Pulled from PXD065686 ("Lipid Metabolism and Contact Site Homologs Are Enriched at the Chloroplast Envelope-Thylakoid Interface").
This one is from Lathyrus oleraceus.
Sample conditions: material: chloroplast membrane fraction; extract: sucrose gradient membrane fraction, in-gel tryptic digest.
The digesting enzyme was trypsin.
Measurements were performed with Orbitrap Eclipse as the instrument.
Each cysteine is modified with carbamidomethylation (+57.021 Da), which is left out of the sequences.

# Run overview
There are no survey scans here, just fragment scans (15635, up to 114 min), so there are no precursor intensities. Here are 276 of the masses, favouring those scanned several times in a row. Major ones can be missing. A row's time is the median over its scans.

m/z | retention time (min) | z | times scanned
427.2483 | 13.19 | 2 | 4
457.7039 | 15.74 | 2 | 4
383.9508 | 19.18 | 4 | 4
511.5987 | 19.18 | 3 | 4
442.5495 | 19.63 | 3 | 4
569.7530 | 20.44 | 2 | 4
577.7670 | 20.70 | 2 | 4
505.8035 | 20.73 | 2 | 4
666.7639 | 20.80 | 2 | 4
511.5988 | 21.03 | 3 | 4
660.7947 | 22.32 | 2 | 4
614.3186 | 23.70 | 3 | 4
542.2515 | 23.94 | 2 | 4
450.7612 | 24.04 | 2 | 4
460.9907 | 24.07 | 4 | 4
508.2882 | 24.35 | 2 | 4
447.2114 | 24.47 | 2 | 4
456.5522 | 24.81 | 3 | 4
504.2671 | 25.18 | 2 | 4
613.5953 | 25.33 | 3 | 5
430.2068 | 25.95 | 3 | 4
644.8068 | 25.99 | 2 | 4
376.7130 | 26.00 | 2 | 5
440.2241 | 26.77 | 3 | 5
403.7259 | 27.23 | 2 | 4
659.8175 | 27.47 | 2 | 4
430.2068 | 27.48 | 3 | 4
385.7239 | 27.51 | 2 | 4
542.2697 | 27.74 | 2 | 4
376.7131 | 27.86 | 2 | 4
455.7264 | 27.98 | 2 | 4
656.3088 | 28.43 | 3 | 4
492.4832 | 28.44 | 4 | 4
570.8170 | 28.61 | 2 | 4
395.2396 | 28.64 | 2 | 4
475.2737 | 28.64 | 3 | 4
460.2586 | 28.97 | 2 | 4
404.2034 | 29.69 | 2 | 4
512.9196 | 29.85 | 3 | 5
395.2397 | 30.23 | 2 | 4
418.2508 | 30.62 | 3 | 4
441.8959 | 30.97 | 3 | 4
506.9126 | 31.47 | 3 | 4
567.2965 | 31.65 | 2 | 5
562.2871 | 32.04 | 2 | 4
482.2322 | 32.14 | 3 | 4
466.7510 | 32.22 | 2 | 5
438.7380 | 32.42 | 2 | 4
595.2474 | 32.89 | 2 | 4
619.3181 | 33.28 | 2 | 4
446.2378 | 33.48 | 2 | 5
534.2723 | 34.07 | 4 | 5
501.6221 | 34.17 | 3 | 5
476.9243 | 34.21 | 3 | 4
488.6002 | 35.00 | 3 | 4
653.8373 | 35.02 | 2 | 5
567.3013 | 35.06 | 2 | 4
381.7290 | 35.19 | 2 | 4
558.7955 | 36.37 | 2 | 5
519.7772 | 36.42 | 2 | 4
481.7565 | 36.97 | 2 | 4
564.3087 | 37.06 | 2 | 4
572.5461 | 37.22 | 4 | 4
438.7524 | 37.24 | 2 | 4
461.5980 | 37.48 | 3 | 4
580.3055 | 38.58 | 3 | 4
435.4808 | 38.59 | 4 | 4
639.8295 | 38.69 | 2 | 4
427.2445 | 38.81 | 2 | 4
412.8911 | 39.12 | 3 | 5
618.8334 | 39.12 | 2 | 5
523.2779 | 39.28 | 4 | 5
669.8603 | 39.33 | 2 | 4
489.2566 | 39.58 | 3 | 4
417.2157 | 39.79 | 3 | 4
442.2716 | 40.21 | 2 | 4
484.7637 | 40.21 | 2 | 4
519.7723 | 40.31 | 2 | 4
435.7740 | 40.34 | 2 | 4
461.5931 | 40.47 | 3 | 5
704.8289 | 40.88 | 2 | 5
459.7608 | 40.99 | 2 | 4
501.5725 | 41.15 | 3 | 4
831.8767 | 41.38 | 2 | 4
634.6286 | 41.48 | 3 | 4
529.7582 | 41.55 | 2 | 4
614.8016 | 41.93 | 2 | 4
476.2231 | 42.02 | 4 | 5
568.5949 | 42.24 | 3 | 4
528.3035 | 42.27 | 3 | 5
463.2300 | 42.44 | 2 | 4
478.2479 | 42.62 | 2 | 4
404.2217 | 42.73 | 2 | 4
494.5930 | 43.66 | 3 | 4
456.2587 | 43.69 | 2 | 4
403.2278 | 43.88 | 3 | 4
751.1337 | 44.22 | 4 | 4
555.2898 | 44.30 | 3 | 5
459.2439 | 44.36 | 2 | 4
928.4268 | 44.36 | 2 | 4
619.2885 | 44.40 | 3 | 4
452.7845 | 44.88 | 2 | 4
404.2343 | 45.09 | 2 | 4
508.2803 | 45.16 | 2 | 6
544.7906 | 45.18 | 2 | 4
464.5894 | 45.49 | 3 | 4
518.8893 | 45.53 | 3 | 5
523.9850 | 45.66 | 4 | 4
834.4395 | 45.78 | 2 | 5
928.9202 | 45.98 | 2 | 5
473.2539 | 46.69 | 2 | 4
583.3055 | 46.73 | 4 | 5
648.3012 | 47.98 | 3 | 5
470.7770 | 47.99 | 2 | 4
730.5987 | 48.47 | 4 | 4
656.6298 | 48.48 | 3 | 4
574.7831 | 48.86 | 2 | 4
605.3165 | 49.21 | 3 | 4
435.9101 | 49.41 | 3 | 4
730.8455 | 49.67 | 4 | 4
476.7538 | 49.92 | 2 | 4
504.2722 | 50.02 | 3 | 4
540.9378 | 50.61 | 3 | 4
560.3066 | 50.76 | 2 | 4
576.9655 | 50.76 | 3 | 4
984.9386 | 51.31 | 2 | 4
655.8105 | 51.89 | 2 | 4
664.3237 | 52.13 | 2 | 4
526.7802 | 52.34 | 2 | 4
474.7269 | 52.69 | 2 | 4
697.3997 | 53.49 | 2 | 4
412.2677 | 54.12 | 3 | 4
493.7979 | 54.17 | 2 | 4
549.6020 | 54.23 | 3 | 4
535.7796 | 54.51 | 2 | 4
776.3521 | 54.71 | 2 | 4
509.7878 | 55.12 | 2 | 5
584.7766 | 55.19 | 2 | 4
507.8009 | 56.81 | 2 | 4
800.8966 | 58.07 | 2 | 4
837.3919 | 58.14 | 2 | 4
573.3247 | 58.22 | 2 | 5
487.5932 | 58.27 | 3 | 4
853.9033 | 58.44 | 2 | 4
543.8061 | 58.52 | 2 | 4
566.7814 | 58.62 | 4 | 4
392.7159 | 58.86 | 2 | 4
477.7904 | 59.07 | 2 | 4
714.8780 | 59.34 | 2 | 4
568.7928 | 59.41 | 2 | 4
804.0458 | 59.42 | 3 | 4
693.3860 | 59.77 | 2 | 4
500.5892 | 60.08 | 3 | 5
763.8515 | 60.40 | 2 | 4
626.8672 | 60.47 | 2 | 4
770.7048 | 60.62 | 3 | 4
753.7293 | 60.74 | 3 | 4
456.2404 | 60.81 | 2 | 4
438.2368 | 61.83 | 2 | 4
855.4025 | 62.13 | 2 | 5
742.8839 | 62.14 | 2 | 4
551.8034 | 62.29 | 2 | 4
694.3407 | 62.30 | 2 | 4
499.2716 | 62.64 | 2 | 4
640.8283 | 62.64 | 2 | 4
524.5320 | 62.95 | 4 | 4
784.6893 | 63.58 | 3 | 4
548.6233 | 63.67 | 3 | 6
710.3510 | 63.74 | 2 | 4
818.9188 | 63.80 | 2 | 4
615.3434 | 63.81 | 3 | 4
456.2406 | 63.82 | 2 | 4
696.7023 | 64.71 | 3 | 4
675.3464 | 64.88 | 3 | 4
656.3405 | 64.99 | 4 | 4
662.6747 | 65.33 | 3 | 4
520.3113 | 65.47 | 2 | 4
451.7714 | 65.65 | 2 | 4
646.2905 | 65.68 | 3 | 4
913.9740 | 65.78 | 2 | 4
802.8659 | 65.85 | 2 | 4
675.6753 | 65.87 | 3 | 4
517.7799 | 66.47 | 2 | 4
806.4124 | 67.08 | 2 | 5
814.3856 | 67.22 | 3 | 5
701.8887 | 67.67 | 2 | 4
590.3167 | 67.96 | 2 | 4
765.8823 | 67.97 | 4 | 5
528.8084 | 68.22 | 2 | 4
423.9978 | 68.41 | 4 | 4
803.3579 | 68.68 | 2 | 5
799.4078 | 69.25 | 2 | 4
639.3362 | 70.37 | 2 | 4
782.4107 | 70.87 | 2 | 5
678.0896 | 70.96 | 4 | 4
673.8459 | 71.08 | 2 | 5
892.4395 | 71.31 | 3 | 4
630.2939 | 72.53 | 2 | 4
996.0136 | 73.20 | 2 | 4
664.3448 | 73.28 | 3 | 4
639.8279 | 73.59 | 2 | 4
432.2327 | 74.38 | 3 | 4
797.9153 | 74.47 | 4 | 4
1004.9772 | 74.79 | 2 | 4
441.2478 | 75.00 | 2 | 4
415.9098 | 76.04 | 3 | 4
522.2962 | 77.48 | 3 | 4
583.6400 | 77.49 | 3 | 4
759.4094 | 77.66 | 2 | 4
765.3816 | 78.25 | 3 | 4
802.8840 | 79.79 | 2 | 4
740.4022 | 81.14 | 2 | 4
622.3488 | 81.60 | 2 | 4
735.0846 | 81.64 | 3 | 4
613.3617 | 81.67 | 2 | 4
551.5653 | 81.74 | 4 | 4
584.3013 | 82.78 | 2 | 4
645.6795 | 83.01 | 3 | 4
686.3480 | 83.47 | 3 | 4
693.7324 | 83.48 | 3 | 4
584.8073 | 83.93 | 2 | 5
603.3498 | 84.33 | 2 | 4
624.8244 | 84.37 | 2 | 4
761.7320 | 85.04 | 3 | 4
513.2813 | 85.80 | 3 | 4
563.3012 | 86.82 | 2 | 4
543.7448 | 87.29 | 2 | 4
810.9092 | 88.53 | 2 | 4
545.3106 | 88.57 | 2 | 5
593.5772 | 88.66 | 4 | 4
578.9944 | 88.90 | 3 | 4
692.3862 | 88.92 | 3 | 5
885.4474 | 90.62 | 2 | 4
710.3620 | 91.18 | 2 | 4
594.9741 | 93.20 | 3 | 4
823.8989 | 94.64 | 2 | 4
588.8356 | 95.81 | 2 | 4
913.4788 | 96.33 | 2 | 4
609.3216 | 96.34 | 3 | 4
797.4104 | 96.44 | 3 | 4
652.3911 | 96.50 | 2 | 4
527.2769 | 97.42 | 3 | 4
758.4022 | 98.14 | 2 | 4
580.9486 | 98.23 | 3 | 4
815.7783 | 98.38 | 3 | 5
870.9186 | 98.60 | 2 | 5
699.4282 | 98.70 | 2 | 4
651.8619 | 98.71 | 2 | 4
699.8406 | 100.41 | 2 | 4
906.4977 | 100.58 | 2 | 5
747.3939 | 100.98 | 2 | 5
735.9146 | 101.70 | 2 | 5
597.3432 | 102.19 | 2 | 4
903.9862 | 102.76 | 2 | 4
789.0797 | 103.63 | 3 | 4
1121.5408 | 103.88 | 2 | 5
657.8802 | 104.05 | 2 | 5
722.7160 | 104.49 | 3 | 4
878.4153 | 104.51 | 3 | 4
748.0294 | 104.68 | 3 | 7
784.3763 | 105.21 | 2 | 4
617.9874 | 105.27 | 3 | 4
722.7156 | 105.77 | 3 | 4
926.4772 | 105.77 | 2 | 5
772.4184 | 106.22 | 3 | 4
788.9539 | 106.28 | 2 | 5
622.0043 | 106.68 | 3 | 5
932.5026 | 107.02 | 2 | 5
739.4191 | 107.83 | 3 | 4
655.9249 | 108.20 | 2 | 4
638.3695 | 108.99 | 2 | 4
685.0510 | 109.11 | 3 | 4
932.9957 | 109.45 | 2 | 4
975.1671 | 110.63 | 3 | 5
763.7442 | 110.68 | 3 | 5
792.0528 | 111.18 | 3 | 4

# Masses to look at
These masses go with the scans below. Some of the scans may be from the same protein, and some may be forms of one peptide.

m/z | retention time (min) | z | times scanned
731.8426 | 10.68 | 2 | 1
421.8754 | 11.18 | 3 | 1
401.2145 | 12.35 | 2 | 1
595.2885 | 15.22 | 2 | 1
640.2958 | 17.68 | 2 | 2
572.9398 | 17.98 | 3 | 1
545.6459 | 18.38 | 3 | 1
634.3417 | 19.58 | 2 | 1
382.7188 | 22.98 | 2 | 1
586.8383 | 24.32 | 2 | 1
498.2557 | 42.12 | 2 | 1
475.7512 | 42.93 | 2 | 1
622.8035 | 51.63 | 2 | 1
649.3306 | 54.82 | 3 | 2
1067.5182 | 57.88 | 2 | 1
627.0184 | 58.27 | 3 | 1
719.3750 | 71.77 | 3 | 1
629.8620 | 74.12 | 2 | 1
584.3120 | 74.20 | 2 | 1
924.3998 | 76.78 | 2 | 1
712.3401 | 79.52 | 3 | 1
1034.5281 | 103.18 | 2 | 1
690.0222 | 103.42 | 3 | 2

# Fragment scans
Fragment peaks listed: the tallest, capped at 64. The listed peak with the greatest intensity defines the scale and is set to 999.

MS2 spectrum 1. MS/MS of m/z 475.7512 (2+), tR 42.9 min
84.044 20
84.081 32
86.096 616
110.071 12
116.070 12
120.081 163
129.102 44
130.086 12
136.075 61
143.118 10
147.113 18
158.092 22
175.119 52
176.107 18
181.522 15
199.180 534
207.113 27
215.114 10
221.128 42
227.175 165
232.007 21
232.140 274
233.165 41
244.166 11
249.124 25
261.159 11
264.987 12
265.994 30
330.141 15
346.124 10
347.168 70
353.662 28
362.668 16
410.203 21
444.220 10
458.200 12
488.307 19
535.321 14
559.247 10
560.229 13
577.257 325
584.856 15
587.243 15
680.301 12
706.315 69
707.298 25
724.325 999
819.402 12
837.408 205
Ion assignments: 175.12 is y1, 232.14 is y2, 347.17 is y3, 577.26 is y5, 724.33 is y6, 362.67 is y6 2+, 837.41 is y7, 227.18 is b2, 158.09 is y1-NH3, 215.11 is y2-NH3, 330.14 is y3-NH3, 458.20 is y4-H2O, 559.25 is y5-H2O, 560.23 is y5-NH3, 706.32 is y6-H2O, 707.30 is y6-NH3, 353.66 is y6-H2O 2+, 819.40 is y7-H2O, 410.20 is y7-H2O 2+, 199.18 is a2, 221.13 is internal-FT-CO, 233.17 is internal-LF-CO, 249.12 is internal-FT, 261.16 is internal-LF, 346.12 is internal-TED, 84.04 is immonium E-H2O, 86.10 is immonium L/I, 120.08 is immonium F
Peptide call: ILFTEDGR
Certainty: confident, 99%
Source protein: Rab-GAP TBC domain-containing protein (KIW84_061009, A0A9D5A639)

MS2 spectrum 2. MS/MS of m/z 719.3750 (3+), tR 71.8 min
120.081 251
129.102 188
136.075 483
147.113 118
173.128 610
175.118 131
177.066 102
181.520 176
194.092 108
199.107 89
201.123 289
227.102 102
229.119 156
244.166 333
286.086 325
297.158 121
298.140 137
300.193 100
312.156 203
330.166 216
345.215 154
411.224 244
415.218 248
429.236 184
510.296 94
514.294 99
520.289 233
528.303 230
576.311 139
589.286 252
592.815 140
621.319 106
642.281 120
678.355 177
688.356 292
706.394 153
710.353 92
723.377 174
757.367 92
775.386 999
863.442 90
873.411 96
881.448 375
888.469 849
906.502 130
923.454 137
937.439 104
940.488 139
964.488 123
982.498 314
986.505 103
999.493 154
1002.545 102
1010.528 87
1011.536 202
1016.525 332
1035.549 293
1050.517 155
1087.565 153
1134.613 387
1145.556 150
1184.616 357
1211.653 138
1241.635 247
Ion assignments: 147.11 is y1, 244.17 is y2, 345.22 is y3, 589.29 is y5, 688.36 is y6, 775.39 is y7, 888.47 is y8, 1016.53 is y9, 1087.57 is y10, 1184.62 is y11, 592.82 is y11 2+, 1241.64 is y12, 621.32 is y12 2+, 229.12 is b2, 330.17 is b3, 429.24 is b4, 528.30 is b5, 129.10 is y1-H2O, 757.37 is y7-H2O, 999.49 is y9-NH3, 312.16 is b3-H2O, 411.22 is b4-H2O, 510.30 is b5-H2O, 201.12 is a2, 199.11 is internal-TP, 297.16 is internal-PAQ, 300.19 is internal-TVV, 415.22 is internal-DTVV
Peptide call: IDTVVVSSNGPAQLSVEDTPK
Certainty: confident, 99%
Source protein: a variant or close relative of Protein TIC 62, chloroplastic (TIC62, Q8SKU2)

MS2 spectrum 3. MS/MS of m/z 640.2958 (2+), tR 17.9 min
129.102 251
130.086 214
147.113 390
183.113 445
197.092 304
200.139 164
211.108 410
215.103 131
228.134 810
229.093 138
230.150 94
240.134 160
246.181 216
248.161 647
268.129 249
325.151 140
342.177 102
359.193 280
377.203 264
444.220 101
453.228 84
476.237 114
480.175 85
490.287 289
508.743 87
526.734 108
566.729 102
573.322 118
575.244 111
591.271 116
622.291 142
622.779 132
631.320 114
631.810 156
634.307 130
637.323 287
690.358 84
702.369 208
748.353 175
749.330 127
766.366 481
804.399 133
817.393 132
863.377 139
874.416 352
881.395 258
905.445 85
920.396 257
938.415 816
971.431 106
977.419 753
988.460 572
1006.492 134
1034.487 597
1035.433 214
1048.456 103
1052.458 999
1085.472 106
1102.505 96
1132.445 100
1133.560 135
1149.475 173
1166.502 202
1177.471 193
Ion assignments: 147.11 is y1, 248.16 is y2, 377.20 is y3, 490.29 is y4, 637.32 is y5, 766.37 is y6, 881.40 is y7, 938.42 is y8, 1052.46 is y9, 526.73 is y9 2+, 1166.50 is y10, 228.13 is b2, 342.18 is b3, 129.10 is y1-H2O, 130.09 is y1-NH3, 230.15 is y2-H2O, 359.19 is y3-H2O, 573.32 is y5-CH4SO, 702.37 is y6-CH4SO, 748.35 is y6-H2O, 817.39 is y7-CH4SO, 863.38 is y7-H2O, 874.42 is y8-CH4SO, 920.40 is y8-H2O, 988.46 is y9-CH4SO, 1035.43 is y9-NH3, 1102.51 is y10-CH4SO, 1149.48 is y10-NH3, 575.24 is y10-NH3 2+, 211.11 is b2-NH3, 325.15 is b3-NH3, 200.14 is a2, 229.09 is internal-NN
Peptide call: LNNGDEM[Oxidation]LETK
Certainty: confident, 99%
Source protein: Variant 2 (KIW84_020221, A0A9D4Y6L2)

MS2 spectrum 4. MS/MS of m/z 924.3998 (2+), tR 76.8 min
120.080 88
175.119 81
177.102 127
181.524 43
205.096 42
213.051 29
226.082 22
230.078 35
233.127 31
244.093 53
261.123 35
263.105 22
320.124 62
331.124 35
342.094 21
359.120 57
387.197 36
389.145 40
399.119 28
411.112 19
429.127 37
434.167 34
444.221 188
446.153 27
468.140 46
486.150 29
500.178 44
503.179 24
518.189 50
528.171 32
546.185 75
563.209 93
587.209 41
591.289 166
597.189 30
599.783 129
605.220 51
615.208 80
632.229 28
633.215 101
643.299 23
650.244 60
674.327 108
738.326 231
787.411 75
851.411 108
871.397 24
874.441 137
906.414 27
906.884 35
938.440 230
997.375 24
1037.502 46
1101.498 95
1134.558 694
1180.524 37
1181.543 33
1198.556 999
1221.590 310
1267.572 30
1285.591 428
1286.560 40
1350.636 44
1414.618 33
Ion assignments: 175.12 is y1, 387.20 is y3, 444.22 is y4, 591.29 is y5, 738.33 is y6, 851.41 is y7, 938.44 is y8, 1101.50 is y9, 1198.56 is y10, 599.78 is y10 2+, 1285.59 is y11, 643.30 is y11 2+, 1414.62 is y12, 205.10 is b2, 320.12 is b3, 434.17 is b4, 563.21 is b5, 650.24 is b6, 997.38 is b9, 674.33 is y6-CH4SO, 787.41 is y7-CH4SO, 874.44 is y8-CH4SO, 1037.50 is y9-CH4SO, 1134.56 is y10-CH4SO, 1181.54 is y10-NH3, 1221.59 is y11-CH4SO, 1267.57 is y11-H2O, 1350.64 is y12-CH4SO, 546.19 is b5-NH3, 632.23 is b6-H2O, 633.22 is b6-NH3, 177.10 is a2, 226.08 is internal-NE-H2O, 230.08 is internal-DN, 233.13 is internal-PY-CO, 244.09 is internal-NE, 261.12 is internal-PY, 263.11 is internal-FD, 331.12 is internal-NES, 359.12 is internal-DNE, 446.15 is internal-DNES, 120.08 is immonium F
Peptide call: GFDNESPYSIM[Oxidation]FGPDR
Certainty: confident, 99%
Source protein: Calnexin homolog (KIW84_051818, A0A9D4WNC7)

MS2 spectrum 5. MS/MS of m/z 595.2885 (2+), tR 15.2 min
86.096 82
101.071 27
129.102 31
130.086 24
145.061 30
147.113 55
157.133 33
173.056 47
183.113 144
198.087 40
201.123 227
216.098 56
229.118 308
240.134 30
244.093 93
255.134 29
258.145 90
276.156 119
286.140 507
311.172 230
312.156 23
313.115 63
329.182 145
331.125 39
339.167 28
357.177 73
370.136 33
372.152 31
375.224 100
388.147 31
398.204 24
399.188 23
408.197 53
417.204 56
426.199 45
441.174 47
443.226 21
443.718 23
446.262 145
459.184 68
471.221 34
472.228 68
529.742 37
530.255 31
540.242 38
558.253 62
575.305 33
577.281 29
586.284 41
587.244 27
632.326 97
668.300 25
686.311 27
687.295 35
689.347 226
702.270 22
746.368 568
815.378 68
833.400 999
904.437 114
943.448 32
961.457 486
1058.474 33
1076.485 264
Ion assignments: 147.11 is y1, 276.16 is y2, 375.22 is y3, 446.26 is y4, 575.31 is y5, 632.33 is y6, 689.35 is y7, 746.37 is y8, 833.40 is y9, 417.20 is y9 2+, 904.44 is y10, 961.46 is y11, 1076.49 is y12, 229.12 is b2, 286.14 is b3, 357.18 is b4, 558.25 is b7, 129.10 is y1-H2O, 130.09 is y1-NH3, 408.20 is y9-H2O 2+, 443.72 is y10-H2O 2+, 943.45 is y11-H2O, 472.23 is y11-H2O 2+, 1058.47 is y12-H2O, 529.74 is y12-H2O 2+, 339.17 is b4-H2O, 426.20 is b5-H2O, 540.24 is b7-H2O, 201.12 is a2, 258.15 is a3, 329.18 is a4, 530.26 is a7, 586.28 is prec-H2O 2+, 145.06 is internal-SG, 173.06 is internal-DG, 198.09 is internal-GAS-H2O, 216.10 is internal-GAS, 244.09 is internal-DGA, 331.13 is internal-DGAS, 86.10 is immonium L/I
Peptide call: LDGASGGGEAVEK
Certainty: confident, 99%
Source protein: Protein TIC 62, chloroplastic (TIC62, Q8SKU2)

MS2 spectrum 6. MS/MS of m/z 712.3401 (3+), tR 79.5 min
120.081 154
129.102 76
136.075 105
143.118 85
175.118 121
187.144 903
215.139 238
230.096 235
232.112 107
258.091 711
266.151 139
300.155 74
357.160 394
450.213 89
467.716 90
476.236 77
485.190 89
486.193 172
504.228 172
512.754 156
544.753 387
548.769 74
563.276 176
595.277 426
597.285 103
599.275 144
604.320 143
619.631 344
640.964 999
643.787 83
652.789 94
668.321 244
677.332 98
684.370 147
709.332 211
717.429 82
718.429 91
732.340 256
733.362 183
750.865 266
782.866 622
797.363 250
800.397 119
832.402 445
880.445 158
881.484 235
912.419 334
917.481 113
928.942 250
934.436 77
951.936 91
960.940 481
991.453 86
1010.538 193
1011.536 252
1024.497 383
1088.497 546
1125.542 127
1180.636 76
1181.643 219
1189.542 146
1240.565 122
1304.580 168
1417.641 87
Ion assignments: 175.12 is y1, 450.21 is y4, 597.29 is y5, 668.32 is y6, 797.36 is y7, 934.44 is y8, 467.72 is y8 2+, 991.45 is y9, 1088.50 is y10, 544.75 is y10 2+, 1189.54 is y11, 595.28 is y11 2+, 1304.58 is y12, 652.79 is y12 2+, 1417.64 is y13, 709.33 is y13 2+, 782.87 is y14 2+, 832.40 is y15 2+, 912.42 is y16 2+, 960.94 is y17 2+, 640.96 is y17 3+, 215.14 is b2, 604.32 is y6-CH4SO, 733.36 is y7-CH4SO, 1024.50 is y10-CH4SO, 512.75 is y10-CH4SO 2+, 1125.54 is y11-CH4SO, 563.28 is y11-CH4SO 2+, 643.79 is y12-H2O 2+, 677.33 is y13-CH4SO 2+, 750.87 is y14-CH4SO 2+, 800.40 is y15-CH4SO 2+, 928.94 is y17-CH4SO 2+, 951.94 is y17-H2O 2+, 187.14 is a2, 230.10 is internal-PC-CO, 258.09 is internal-PC, 357.16 is internal-PCV, 504.23 is internal-PCVF, 732.34 is internal-PCVFLD, 120.08 is immonium F
Peptide call: TLPCVFLDTPGHEAFGAM[Oxidation]R
Certainty: confident, 99%
Source protein: Translation initiation factor IF-2, chloroplastic (KIW84_010146, A0A9D4YJ53)

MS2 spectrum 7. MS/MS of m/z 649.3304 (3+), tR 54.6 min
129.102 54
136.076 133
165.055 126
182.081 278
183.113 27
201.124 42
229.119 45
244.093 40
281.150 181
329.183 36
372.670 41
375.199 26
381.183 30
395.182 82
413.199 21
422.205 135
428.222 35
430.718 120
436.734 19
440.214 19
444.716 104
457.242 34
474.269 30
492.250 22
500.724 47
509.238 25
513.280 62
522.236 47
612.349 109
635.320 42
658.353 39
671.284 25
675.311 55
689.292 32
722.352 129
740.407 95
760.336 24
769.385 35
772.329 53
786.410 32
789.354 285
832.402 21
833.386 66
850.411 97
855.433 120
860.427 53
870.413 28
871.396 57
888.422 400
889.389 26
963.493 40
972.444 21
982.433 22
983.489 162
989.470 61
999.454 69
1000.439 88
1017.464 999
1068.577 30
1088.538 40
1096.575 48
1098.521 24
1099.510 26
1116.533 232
Ion assignments: 375.20 is y3, 522.24 is y4, 635.32 is y5, 722.35 is y6, 850.41 is y7, 963.49 is y8, 513.28 is b4, 612.35 is b5, 740.41 is b6, 855.43 is b7, 428.22 is b7 2+, 983.49 is b8, 492.25 is b8 2+, 1096.58 is b9, 129.10 is y1-H2O, 658.35 is y6-CH4SO, 786.41 is y7-CH4SO, 832.40 is y7-H2O, 833.39 is y7-NH3, 1068.58 is a9, 329.18 is internal-LQS, 457.24 is internal-QLQS
Peptide call: LRNEVQDQLQSLM[Oxidation]NNK
Certainty: confident, 99%
Source protein: SLH domain-containing protein (KIW84_012805, A0A9D5BIE7)

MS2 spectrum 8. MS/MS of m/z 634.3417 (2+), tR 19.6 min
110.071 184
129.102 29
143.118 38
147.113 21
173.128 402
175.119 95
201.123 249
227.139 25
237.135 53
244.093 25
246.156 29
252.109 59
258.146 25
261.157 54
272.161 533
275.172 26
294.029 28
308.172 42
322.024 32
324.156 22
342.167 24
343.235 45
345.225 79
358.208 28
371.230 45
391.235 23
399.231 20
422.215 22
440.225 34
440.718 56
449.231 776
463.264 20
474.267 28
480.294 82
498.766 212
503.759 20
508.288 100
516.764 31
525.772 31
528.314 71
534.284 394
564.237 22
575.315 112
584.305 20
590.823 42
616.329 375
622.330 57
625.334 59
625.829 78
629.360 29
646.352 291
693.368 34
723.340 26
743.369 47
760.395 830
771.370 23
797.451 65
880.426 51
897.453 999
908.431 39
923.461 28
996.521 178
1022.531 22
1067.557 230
Ion assignments: 175.12 is y1, 246.16 is y2, 345.23 is y3, 474.27 is y4, 575.32 is y5, 646.35 is y6, 760.40 is y7, 897.45 is y8, 449.23 is y8 2+, 996.52 is y9, 498.77 is y9 2+, 1067.56 is y10, 534.28 is y10 2+, 590.82 is y11 2+, 201.12 is b2, 272.16 is b3, 371.23 is b4, 508.29 is b5, 622.33 is b6, 693.37 is b7, 923.46 is b9, 1022.53 is b10, 743.37 is y7-NH3, 880.43 is y8-NH3, 440.23 is y8-H2O 2+, 440.72 is y8-NH3 2+, 525.77 is y10-NH3 2+, 173.13 is a2, 343.24 is a4, 480.29 is a5, 625.33 is prec-H2O 2+, 625.83 is prec-NH3 2+, 237.14 is internal-VH, 252.11 is internal-HN, 308.17 is internal-AVH, 422.22 is internal-AVHN, 110.07 is immonium H
Peptide call: SIAVHNATEVAR
Certainty: confident, 99%
Source protein: Variant 2 (KIW84_020221, A0A9D4Y6L2)

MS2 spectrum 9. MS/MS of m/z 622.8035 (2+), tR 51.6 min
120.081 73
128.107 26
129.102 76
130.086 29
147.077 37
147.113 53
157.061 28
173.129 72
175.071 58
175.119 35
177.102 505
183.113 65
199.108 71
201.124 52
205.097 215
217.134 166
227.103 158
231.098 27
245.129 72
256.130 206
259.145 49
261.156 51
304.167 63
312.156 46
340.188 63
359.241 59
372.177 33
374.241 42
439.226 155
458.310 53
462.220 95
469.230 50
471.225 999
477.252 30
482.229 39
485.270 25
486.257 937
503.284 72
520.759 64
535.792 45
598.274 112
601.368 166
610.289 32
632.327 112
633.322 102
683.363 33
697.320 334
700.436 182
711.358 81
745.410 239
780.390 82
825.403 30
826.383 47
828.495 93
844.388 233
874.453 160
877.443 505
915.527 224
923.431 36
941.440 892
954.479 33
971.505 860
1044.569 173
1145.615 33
Ion assignments: 147.11 is y1, 482.23 is y4, 610.29 is y5, 697.32 is y6, 844.39 is y7, 941.44 is y8, 471.23 is y8 2+, 520.76 is y9 2+, 205.10 is b2, 304.17 is b3, 129.10 is y1-H2O, 130.09 is y1-NH3, 633.32 is y6-CH4SO, 780.39 is y7-CH4SO, 826.38 is y7-H2O, 877.44 is y8-CH4SO, 923.43 is y8-H2O, 439.23 is y8-CH4SO 2+, 462.22 is y8-H2O 2+, 177.10 is a2, 120.08 is immonium F
Peptide call: GFVPFSQM[Oxidation]STK
Certainty: confident, 99%
Source protein: Small ribosomal subunit protein bS1c (KIW84_014467, A0A9D5BN94)
Probable second peptide in the scan: SSVPEIEELNK/2 at m/z 622.82, with 175.07 is b2, 261.16 is y2, 374.24 is y3, 503.28 is y4, 632.33 is y5, 745.41 is y6, 874.45 is y7, 971.51 is y8

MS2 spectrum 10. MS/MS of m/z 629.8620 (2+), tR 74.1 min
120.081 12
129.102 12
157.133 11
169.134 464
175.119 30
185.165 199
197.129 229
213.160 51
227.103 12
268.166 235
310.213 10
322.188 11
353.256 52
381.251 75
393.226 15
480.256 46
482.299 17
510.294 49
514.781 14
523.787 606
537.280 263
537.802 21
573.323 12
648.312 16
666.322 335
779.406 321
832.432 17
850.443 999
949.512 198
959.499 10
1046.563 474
Ion assignments: 175.12 is y1, 322.19 is y2, 393.23 is y3, 480.26 is y4, 537.28 is y5, 666.32 is y6, 779.41 is y7, 850.44 is y8, 949.51 is y9, 1046.56 is y10, 523.79 is y10 2+, 573.32 is y11 2+, 213.16 is b2, 310.21 is b3, 648.31 is y6-H2O, 832.43 is y8-H2O, 514.78 is y10-H2O 2+, 185.17 is a2, 169.13 is internal-VP-CO, 197.13 is internal-VP, 268.17 is internal-PVA, 381.25 is internal-PVAL, 510.29 is internal-PVALE, 120.08 is immonium F
Peptide call: LVPVALEGSAFR
Certainty: confident, 99%
Source protein: Inactive ATP-dependent zinc metalloprotease FTSHI 5 (KIW84_063900, A0A9D4WB26)

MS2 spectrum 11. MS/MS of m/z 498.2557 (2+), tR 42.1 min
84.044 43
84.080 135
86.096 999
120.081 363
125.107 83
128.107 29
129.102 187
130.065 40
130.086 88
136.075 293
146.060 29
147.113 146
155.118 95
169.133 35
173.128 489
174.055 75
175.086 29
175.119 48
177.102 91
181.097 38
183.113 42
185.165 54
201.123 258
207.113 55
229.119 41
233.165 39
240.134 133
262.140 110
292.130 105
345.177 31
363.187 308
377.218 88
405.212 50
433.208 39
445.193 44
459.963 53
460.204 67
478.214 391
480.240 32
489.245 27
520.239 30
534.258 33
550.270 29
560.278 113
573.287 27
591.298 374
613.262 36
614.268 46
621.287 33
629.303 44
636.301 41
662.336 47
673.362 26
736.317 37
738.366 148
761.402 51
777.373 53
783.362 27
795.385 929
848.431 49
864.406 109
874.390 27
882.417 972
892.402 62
Ion assignments: 147.11 is y1, 262.14 is y2, 363.19 is y3, 478.21 is y4, 591.30 is y5, 738.37 is y6, 795.39 is y7, 882.42 is y8, 201.12 is b2, 405.21 is b4, 129.10 is y1-H2O, 130.09 is y1-NH3, 345.18 is y3-H2O, 460.20 is y4-H2O, 573.29 is y5-H2O, 777.37 is y7-H2O, 864.41 is y8-H2O, 183.11 is b2-H2O, 240.13 is b3-H2O, 173.13 is a2, 377.22 is a4, 489.25 is prec-H2O 2+, 229.12 is internal-ID, 292.13 is internal-SGF, 433.21 is internal-GFID, 445.19 is internal-IDTD, 84.08 is immonium K-NH3, 86.10 is immonium L/I, 120.08 is immonium F
Peptide call: LSGFIDTDK
Certainty: confident, 99%
Source protein: SLH domain-containing protein (KIW84_012805, A0A9D5BIE7)

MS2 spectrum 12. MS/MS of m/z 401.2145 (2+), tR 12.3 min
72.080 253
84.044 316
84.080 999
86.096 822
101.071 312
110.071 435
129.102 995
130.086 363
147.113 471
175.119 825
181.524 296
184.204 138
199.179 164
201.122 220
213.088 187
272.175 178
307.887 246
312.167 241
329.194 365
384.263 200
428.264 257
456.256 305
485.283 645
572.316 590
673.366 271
Ion assignments: 175.12 is y1, 272.18 is y2, 329.19 is y3, 428.26 is y4, 485.28 is y5, 572.32 is y6, 673.37 is y7, 312.17 is y3-NH3, 101.07 is a2, 72.08 is immonium V
Peptide call: GATSGVGPR
Certainty: confident, 99%
Source protein: Translation initiation factor IF-2, chloroplastic (KIW84_010146, A0A9D4YJ53)

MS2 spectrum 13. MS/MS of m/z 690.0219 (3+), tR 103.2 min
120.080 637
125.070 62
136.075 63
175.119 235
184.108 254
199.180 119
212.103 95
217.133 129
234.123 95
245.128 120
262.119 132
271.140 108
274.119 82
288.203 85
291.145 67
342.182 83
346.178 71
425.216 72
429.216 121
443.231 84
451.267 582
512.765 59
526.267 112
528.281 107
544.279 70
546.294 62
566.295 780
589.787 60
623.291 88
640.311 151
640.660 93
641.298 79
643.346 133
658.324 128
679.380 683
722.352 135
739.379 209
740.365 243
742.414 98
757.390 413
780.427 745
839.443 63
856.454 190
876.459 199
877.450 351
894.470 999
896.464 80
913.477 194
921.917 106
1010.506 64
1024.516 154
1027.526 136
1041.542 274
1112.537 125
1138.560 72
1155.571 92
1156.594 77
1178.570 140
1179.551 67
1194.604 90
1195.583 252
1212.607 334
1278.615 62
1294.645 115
Ion assignments: 175.12 is y1, 288.20 is y2, 451.27 is y3, 566.30 is y4, 679.38 is y5, 780.43 is y6, 894.47 is y7, 1041.54 is y8, 1155.57 is y9, 1212.61 is y10, 212.10 is b2, 658.32 is b6, 757.39 is b7, 856.45 is b8, 913.48 is b9, 1027.53 is b10, 876.46 is y7-H2O, 877.45 is y7-NH3, 1024.52 is y8-NH3, 512.77 is y8-NH3 2+, 1138.56 is y9-NH3, 1194.60 is y10-H2O, 1195.58 is y10-NH3, 1294.65 is y11-NH3, 291.15 is b3-H2O, 640.31 is b6-H2O, 641.30 is b6-NH3, 739.38 is b7-H2O, 740.37 is b7-NH3, 839.44 is b8-NH3, 896.46 is b9-NH3, 1010.51 is b10-NH3, 1156.59 is b11-H2O, 184.11 is a2, 217.13 is internal-PF-CO, 234.12 is internal-NF-CO, 245.13 is internal-PF, 262.12 is internal-NF, 271.14 is internal-VGN, 342.18 is internal-PPF, 346.18 is internal-PFT, 443.23 is internal-PPFT, 544.28 is internal-PPFTT, 546.29 is internal-PFTTV, 643.35 is internal-PPFTTV, 120.08 is immonium F, 136.08 is immonium Y
Peptide call: NPPFTTVVGNFNTLDYLR
Certainty: confident, 99%
Source protein: NADH-ubiquinone oxidoreductase 21kDa subunit N-terminal domain-containing protein (KIW84_014778, A0A9D5BNZ0)

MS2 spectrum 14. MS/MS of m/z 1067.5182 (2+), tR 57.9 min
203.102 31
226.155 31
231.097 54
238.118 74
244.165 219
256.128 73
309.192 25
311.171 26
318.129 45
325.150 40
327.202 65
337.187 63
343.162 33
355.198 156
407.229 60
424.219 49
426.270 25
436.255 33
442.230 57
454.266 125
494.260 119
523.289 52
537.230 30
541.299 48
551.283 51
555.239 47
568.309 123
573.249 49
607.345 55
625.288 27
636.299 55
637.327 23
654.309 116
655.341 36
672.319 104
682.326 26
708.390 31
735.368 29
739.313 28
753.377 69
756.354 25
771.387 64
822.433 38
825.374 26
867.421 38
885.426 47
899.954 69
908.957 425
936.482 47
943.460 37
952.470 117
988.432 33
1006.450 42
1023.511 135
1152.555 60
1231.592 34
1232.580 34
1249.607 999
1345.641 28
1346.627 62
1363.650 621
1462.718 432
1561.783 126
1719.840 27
Ion assignments: 244.17 is y2, 407.23 is y3, 494.26 is y4, 607.35 is y5, 708.39 is y6, 822.43 is y7, 936.48 is y8, 1023.51 is y9, 1152.56 is y10, 1249.61 is y11, 1363.65 is y12, 682.33 is y12 2+, 1462.72 is y13, 1561.78 is y14, 1719.84 is y16, 908.96 is y17 2+, 952.47 is y18 2+, 231.10 is b2, 318.13 is b3, 573.25 is b6, 672.32 is b7, 771.39 is b8, 885.43 is b9, 226.16 is y2-H2O, 1231.59 is y11-H2O, 1232.58 is y11-NH3, 1345.64 is y12-H2O, 1346.63 is y12-NH3, 899.95 is y17-H2O 2+, 943.46 is y18-H2O 2+, 555.24 is b6-H2O, 654.31 is b7-H2O, 753.38 is b8-H2O, 867.42 is b9-H2O, 203.10 is a2, 238.12 is internal-PGT-H2O, 256.13 is internal-PGT, 311.17 is internal-VNP, 343.16 is internal-SPGT, 355.20 is internal-PGTV, 454.27 is internal-PGTVV, 568.31 is internal-PGTVVN
Peptide call: TESPGTVVNPESNNTISYPK
Certainty: confident, 99%
Source protein: SLH domain-containing protein (KIW84_012805, A0A9D5BIE7)

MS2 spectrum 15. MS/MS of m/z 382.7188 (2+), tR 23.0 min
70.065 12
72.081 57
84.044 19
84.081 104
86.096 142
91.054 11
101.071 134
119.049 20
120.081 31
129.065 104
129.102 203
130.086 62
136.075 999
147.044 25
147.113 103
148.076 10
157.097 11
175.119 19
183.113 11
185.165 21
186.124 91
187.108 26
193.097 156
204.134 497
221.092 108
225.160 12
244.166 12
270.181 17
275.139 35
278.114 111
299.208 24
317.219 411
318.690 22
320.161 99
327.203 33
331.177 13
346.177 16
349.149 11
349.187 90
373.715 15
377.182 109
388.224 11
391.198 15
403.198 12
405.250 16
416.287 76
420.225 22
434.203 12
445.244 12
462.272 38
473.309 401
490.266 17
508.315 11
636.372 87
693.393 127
Ion assignments: 147.11 is y1, 204.13 is y2, 317.22 is y3, 416.29 is y4, 473.31 is y5, 636.37 is y6, 318.69 is y6 2+, 693.39 is y7, 129.07 is b2, 349.15 is b4, 129.10 is y1-H2O, 130.09 is y1-NH3, 186.12 is y2-H2O, 187.11 is y2-NH3, 299.21 is y3-H2O, 101.07 is a2, 373.72 is prec-H2O 2+, 157.10 is internal-GV, 193.10 is internal-GY-CO, 221.09 is internal-GY, 270.18 is internal-GVI, 278.11 is internal-GYG, 320.16 is internal-YGV, 327.20 is internal-GVIG, 377.18 is internal-GYGV, 72.08 is immonium V, 84.08 is immonium K-NH3, 86.10 is immonium L/I, 136.08 is immonium Y
Peptide call: AGYGVIGK
Certainty: confident, 99%
Source protein: Variant 2 (KIW84_020221, A0A9D4Y6L2)

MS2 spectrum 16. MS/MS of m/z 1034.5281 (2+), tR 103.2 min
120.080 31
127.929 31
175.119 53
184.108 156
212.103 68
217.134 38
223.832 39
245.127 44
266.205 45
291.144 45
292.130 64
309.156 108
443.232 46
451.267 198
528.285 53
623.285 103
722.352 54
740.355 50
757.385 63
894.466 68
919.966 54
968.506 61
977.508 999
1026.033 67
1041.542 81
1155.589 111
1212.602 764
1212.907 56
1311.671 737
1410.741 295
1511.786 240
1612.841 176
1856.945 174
Same neutral mass as scan 13, in a different charge state and at about the same time. Shared peaks include scan 13's b2, b7, y1, y3, y7, y8, y9 and y10.
Ion assignments: 175.12 is y1, 451.27 is y3, 894.47 is y7, 1041.54 is y8, 1155.59 is y9, 1212.60 is y10, 1311.67 is y11, 1410.74 is y12, 1511.79 is y13, 1612.84 is y14, 1856.95 is y16, 977.51 is y17 2+, 212.10 is b2, 309.16 is b3, 757.39 is b7, 968.51 is y17-H2O 2+, 291.14 is b3-H2O, 292.13 is b3-NH3, 740.36 is b7-NH3, 184.11 is a2, 217.13 is internal-PF-CO, 245.13 is internal-PF, 443.23 is internal-PPFT, 120.08 is immonium F
Peptide call: NPPFTTVVGNFNTLDYLR
Certainty: confident, 99%
Source protein: NADH-ubiquinone oxidoreductase 21kDa subunit N-terminal domain-containing protein (KIW84_014778, A0A9D5BNZ0)

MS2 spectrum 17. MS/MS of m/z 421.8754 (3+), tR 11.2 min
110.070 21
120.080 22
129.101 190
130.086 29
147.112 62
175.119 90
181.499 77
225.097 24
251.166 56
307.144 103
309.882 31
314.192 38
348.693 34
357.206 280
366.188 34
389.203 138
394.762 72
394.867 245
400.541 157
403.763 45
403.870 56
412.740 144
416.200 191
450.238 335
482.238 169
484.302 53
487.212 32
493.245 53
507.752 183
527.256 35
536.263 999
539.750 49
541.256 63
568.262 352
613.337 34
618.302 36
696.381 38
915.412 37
Ion assignments: 175.12 is y1, 251.17 is y4 2+, 389.20 is y6 2+, 482.24 is y8 2+, 539.75 is y9 2+, 568.26 is y10 2+, 487.21 is b5, 314.19 is y2-NH3, 484.30 is y4-NH3, 613.34 is y5-NH3, 357.21 is y6-CH4SO 2+, 450.24 is y8-CH4SO 2+, 507.75 is y9-CH4SO 2+, 536.26 is y10-CH4SO 2+, 400.54 is prec-CH4SO 3+, 416.20 is prec-NH3 3+
Peptide call: KGDADM[Oxidation]EAVRR
Certainty: confident, 99%
Source protein: Inactive ATP-dependent zinc metalloprotease FTSHI 5 (KIW84_063900, A0A9D4WB26)

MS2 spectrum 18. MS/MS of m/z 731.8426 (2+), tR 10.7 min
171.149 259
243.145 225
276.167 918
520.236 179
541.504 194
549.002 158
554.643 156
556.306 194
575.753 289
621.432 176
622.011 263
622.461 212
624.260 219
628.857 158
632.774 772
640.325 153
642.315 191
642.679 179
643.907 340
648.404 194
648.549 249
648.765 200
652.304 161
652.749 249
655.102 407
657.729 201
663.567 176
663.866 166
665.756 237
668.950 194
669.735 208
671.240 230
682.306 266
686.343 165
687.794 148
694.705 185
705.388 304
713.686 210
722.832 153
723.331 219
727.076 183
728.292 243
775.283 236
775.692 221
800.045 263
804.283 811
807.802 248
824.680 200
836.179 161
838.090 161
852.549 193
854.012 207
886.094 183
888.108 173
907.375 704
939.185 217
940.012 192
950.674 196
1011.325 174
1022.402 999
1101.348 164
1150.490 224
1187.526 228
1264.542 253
Ion assignments: 276.17 is y2, 520.24 is y4, 907.38 is y8, 1022.40 is y9, 1150.49 is y10, 575.75 is y10 2+, 1264.54 is y11, 632.77 is y11 2+, 682.31 is y12 2+, 556.31 is b5, 1187.53 is b11, 624.26 is y11-NH3 2+, 171.15 is a2, 722.83 is prec-H2O 2+, 723.33 is prec-NH3 2+
Peptide call: VVNKDGNTDEDTR
Certainty: confident, 99%
Source protein: Translation initiation factor IF-2, chloroplastic (KIW84_010146, A0A9D4YJ53)

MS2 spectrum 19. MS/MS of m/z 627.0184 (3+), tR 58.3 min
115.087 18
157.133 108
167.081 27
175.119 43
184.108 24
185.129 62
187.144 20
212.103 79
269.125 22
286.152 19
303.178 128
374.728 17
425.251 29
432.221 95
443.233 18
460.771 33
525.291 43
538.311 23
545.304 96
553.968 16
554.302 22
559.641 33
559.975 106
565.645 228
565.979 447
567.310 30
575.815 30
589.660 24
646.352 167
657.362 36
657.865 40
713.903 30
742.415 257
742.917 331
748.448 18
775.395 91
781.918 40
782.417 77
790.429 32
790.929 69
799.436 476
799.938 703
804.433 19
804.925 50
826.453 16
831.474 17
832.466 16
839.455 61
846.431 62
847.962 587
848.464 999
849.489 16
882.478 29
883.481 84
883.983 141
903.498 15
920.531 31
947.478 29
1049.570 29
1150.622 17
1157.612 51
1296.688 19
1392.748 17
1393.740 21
Ion assignments: 175.12 is y1, 303.18 is y2, 432.22 is y3, 545.30 is y4, 646.35 is y5, 775.40 is y6, 846.43 is y7, 947.48 is y8, 1157.61 is y10, 657.36 is y11 2+, 713.90 is y12 2+, 742.42 is y13 2+, 799.44 is y14 2+, 847.96 is y15 2+, 565.65 is y15 3+, 883.48 is y16 2+, 185.13 is b2, 286.15 is y2-NH3, 1296.69 is y11-NH3, 790.43 is y14-H2O 2+, 790.93 is y14-NH3 2+, 839.46 is y15-NH3 2+, 157.13 is a2, 269.13 is internal-PNG, 538.31 is internal-PNGIR, 565.98 is y15 3+ isotope, 657.87 is y11 2+ isotope, 742.92 is y13 2+ isotope, 799.94 is y14 2+ isotope, 848.46 is y15 2+ isotope, 883.98 is y16 2+ isotope
Peptide call: IAPNGIRPLTAETIEQR
Certainty: confident, 99%
Source protein: Protein TIC 22-like, chloroplastic (KIW84_071927, A0A9D4VM10)

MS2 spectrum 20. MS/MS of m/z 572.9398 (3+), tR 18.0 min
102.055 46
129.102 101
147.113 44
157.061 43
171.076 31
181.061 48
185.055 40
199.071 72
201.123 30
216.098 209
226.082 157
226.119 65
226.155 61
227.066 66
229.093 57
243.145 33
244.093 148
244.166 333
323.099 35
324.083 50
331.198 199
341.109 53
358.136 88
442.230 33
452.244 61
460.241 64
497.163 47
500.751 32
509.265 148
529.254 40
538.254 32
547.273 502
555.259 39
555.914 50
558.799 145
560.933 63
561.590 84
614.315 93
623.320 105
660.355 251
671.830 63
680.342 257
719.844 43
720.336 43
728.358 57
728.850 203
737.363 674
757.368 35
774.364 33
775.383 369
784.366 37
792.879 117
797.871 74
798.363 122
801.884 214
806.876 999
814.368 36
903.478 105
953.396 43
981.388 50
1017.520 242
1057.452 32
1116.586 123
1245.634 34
Ion assignments: 147.11 is y1, 244.17 is y2, 331.20 is y3, 460.24 is y4, 547.27 is y5, 660.36 is y6, 775.38 is y7, 903.48 is y8, 452.24 is y8 2+, 1017.52 is y9, 509.27 is y9 2+, 1116.59 is y10, 558.80 is y10 2+, 1245.63 is y11, 623.32 is y11 2+, 680.34 is y12 2+, 737.36 is y13 2+, 801.88 is y14 2+, 244.09 is b2, 358.14 is b3, 1057.45 is b9, 129.10 is y1-H2O, 226.16 is y2-H2O, 442.23 is y4-H2O, 757.37 is y7-H2O, 500.75 is y9-NH3 2+, 614.32 is y11-H2O 2+, 671.83 is y12-NH3 2+, 728.36 is y13-H2O 2+, 728.85 is y13-NH3 2+, 792.88 is y14-H2O 2+, 226.08 is b2-H2O, 227.07 is b2-NH3, 341.11 is b3-NH3, 216.10 is a2, 201.12 is internal-IS, 229.09 is internal-NN, 243.15 is internal-NK, 102.06 is immonium E
Peptide call: NENNEVNKDISESPK
Certainty: confident, 99%
Source protein: SLH domain-containing protein (KIW84_012805, A0A9D5BIE7)

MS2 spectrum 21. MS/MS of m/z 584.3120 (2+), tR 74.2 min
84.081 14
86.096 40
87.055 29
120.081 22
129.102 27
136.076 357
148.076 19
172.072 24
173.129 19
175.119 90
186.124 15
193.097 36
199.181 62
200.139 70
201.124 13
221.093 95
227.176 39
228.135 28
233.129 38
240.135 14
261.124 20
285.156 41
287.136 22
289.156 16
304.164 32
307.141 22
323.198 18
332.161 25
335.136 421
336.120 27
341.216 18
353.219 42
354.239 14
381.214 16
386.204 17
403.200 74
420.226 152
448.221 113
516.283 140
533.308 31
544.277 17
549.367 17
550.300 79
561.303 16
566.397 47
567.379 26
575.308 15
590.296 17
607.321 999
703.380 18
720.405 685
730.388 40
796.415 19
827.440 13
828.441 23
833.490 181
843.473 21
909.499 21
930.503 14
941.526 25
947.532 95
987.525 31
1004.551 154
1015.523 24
Ion assignments: 175.12 is y1, 304.16 is y2, 550.30 is y4, 607.32 is y5, 720.41 is y6, 833.49 is y7, 947.53 is y8, 1004.55 is y9, 221.09 is b2, 335.14 is b3, 448.22 is b4, 561.30 is b5, 287.14 is y2-NH3, 386.20 is y3-NH3, 590.30 is y5-NH3, 703.38 is y6-NH3, 930.50 is y8-NH3, 987.53 is y9-NH3, 544.28 is b5-NH3, 193.10 is a2, 307.14 is a3, 420.23 is a4, 533.31 is a5, 575.31 is prec-H2O 2+, 172.07 is internal-GN, 199.18 is internal-LI-CO, 200.14 is internal-NL-CO, 227.18 is internal-LI, 228.14 is internal-NL, 285.16 is internal-GNL, 341.22 is internal-NLI, 86.10 is immonium L/I, 87.06 is immonium N, 120.08 is immonium F, 136.08 is immonium Y
Peptide call: YGNLIGFVER
Certainty: confident, 99%
Source protein: Transmembrane protein (KIW84_034580, A0A9D5B4J9)

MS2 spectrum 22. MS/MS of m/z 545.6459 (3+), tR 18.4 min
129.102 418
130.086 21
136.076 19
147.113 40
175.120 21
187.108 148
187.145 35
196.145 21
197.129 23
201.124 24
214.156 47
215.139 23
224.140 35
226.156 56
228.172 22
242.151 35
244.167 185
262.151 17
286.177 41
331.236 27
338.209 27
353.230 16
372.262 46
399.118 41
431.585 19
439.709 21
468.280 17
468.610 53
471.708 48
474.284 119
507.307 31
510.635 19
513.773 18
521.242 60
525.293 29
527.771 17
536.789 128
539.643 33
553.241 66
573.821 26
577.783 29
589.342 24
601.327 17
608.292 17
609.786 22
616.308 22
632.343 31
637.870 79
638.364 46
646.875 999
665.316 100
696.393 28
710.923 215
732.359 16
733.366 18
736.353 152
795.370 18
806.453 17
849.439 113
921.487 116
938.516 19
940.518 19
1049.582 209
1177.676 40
Ion assignments: 147.11 is y1, 244.17 is y2, 372.26 is y3, 601.33 is y5, 940.52 is y8, 646.88 is y11 2+, 431.59 is y11 3+, 710.92 is y12 2+, 474.28 is y12 3+, 507.31 is y13 3+, 632.34 is b11 2+, 696.39 is b12 2+, 129.10 is y1-H2O, 130.09 is y1-NH3, 226.16 is y2-H2O, 1177.68 is y10-H2O, 589.34 is y10-H2O 2+, 637.87 is y11-H2O 2+, 638.36 is y11-NH3 2+, 187.11 is a2, 539.64 is prec-H2O 3+, 197.13 is internal-PV, 228.17 is internal-VK, 353.23 is internal-PVR
Peptide call: DVKPVRPEINDKPK
Certainty: confident, 99%
Source protein: Translation initiation factor IF-2, chloroplastic (KIW84_010146, A0A9D4YJ53)

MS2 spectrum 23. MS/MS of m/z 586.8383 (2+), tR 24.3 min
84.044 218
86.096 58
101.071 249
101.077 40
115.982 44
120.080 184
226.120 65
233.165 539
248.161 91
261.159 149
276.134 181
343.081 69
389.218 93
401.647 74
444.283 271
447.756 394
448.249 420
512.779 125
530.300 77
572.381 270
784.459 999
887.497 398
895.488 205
Ion assignments: 248.16 is y2, 444.28 is y4, 572.38 is y5, 784.46 is y7, 530.30 is y9 2+, 261.16 is b2, 389.22 is b3, 895.49 is y8-NH3, 447.76 is y8-H2O 2+, 448.25 is y8-NH3 2+, 233.17 is a2, 226.12 is internal-QP, 276.13 is internal-FQ, 84.04 is immonium Q-NH3, 86.10 is immonium L/I, 101.07 is immonium Q, 120.08 is immonium F
Peptide call: LFQPDKPVTK
Certainty: confident, 99%
Source protein: SLH domain-containing protein (KIW84_012805, A0A9D5BIE7)

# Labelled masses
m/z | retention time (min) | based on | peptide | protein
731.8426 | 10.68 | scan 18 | VVNKDGNTDEDTR | Translation initiation factor IF-2, chloroplastic (A0A9D4YJ53)
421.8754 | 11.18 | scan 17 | KGDADM[Oxidation]EAVRR | Inactive ATP-dependent zinc metalloprotease FTSHI 5 (A0A9D4WB26)
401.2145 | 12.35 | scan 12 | GATSGVGPR | Translation initiation factor IF-2, chloroplastic (A0A9D4YJ53)
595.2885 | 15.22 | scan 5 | LDGASGGGEAVEK | TIC62
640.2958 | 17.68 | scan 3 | LNNGDEM[Oxidation]LETK | Variant 2 (A0A9D4Y6L2)
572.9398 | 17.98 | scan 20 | NENNEVNKDISESPK | SLH domain-containing protein (A0A9D5BIE7)
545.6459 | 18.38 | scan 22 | DVKPVRPEINDKPK | Translation initiation factor IF-2, chloroplastic (A0A9D4YJ53)
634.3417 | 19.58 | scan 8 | SIAVHNATEVAR | Variant 2 (A0A9D4Y6L2)
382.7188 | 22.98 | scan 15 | AGYGVIGK | Variant 2 (A0A9D4Y6L2)
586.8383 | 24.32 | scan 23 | LFQPDKPVTK | SLH domain-containing protein (A0A9D5BIE7)
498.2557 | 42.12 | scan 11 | LSGFIDTDK | SLH domain-containing protein (A0A9D5BIE7)
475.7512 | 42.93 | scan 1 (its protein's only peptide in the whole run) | ILFTEDGR | Rab-GAP TBC domain-containing protein (A0A9D5A639) (rests on one peptide)
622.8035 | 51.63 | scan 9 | GFVPFSQM[Oxidation]STK | Small ribosomal subunit protein bS1c (A0A9D5BN94)
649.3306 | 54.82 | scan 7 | LRNEVQDQLQSLM[Oxidation]NNK | SLH domain-containing protein (A0A9D5BIE7)
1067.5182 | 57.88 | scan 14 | TESPGTVVNPESNNTISYPK | SLH domain-containing protein (A0A9D5BIE7)
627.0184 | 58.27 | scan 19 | IAPNGIRPLTAETIEQR | Protein TIC 22-like, chloroplastic (A0A9D4VM10)
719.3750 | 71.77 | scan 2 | IDTVVVSSNGPAQLSVEDTPK | a variant or close relative of TIC62
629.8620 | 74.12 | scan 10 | LVPVALEGSAFR | Inactive ATP-dependent zinc metalloprotease FTSHI 5 (A0A9D4WB26)
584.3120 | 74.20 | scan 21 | YGNLIGFVER | Transmembrane protein (A0A9D5B4J9)
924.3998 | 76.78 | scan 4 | GFDNESPYSIM[Oxidation]FGPDR | Calnexin homolog (A0A9D4WNC7)
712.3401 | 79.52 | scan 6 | TLPCVFLDTPGHEAFGAM[Oxidation]R | Translation initiation factor IF-2, chloroplastic (A0A9D4YJ53)
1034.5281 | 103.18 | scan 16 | NPPFTTVVGNFNTLDYLR | NADH-ubiquinone oxidoreductase 21kDa subunit N-terminal domain-containing protein (A0A9D5BNZ0)
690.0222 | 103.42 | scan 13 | NPPFTTVVGNFNTLDYLR | NADH-ubiquinone oxidoreductase 21kDa subunit N-terminal domain-containing protein (A0A9D5BNZ0)

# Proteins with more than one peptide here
- Scans 2 and 5: 2 peptides of Protein TIC 62, chloroplastic (TIC62, Q8SKU2) or of its close relatives.
- Scans 3, 8 and 15: 3 peptides of Variant 2 (KIW84_020221, A0A9D4Y6L2). These scans cover residues 141-148, 275-286 and 610-620 of its 673 residues.
- Scans 6, 12, 18 and 22: 4 peptides of Translation initiation factor IF-2, chloroplastic (KIW84_010146, A0A9D4YJ53). These scans cover residues 180-193, 354-362, 366-378 and 547-565 of its 1022 residues.
- Scans 7, 11, 14, 20 and 23: 5 peptides of SLH domain-containing protein (KIW84_012805, A0A9D5BIE7). These scans cover residues 337-356, 413-427, 603-611, 641-650 and 757-772 of its 983 residues.
- Scans 10 and 17: 2 peptides of Inactive ATP-dependent zinc metalloprotease FTSHI 5 (KIW84_063900, A0A9D4WB26). These scans cover residues 148-158 and 903-914 of its 1222 residues.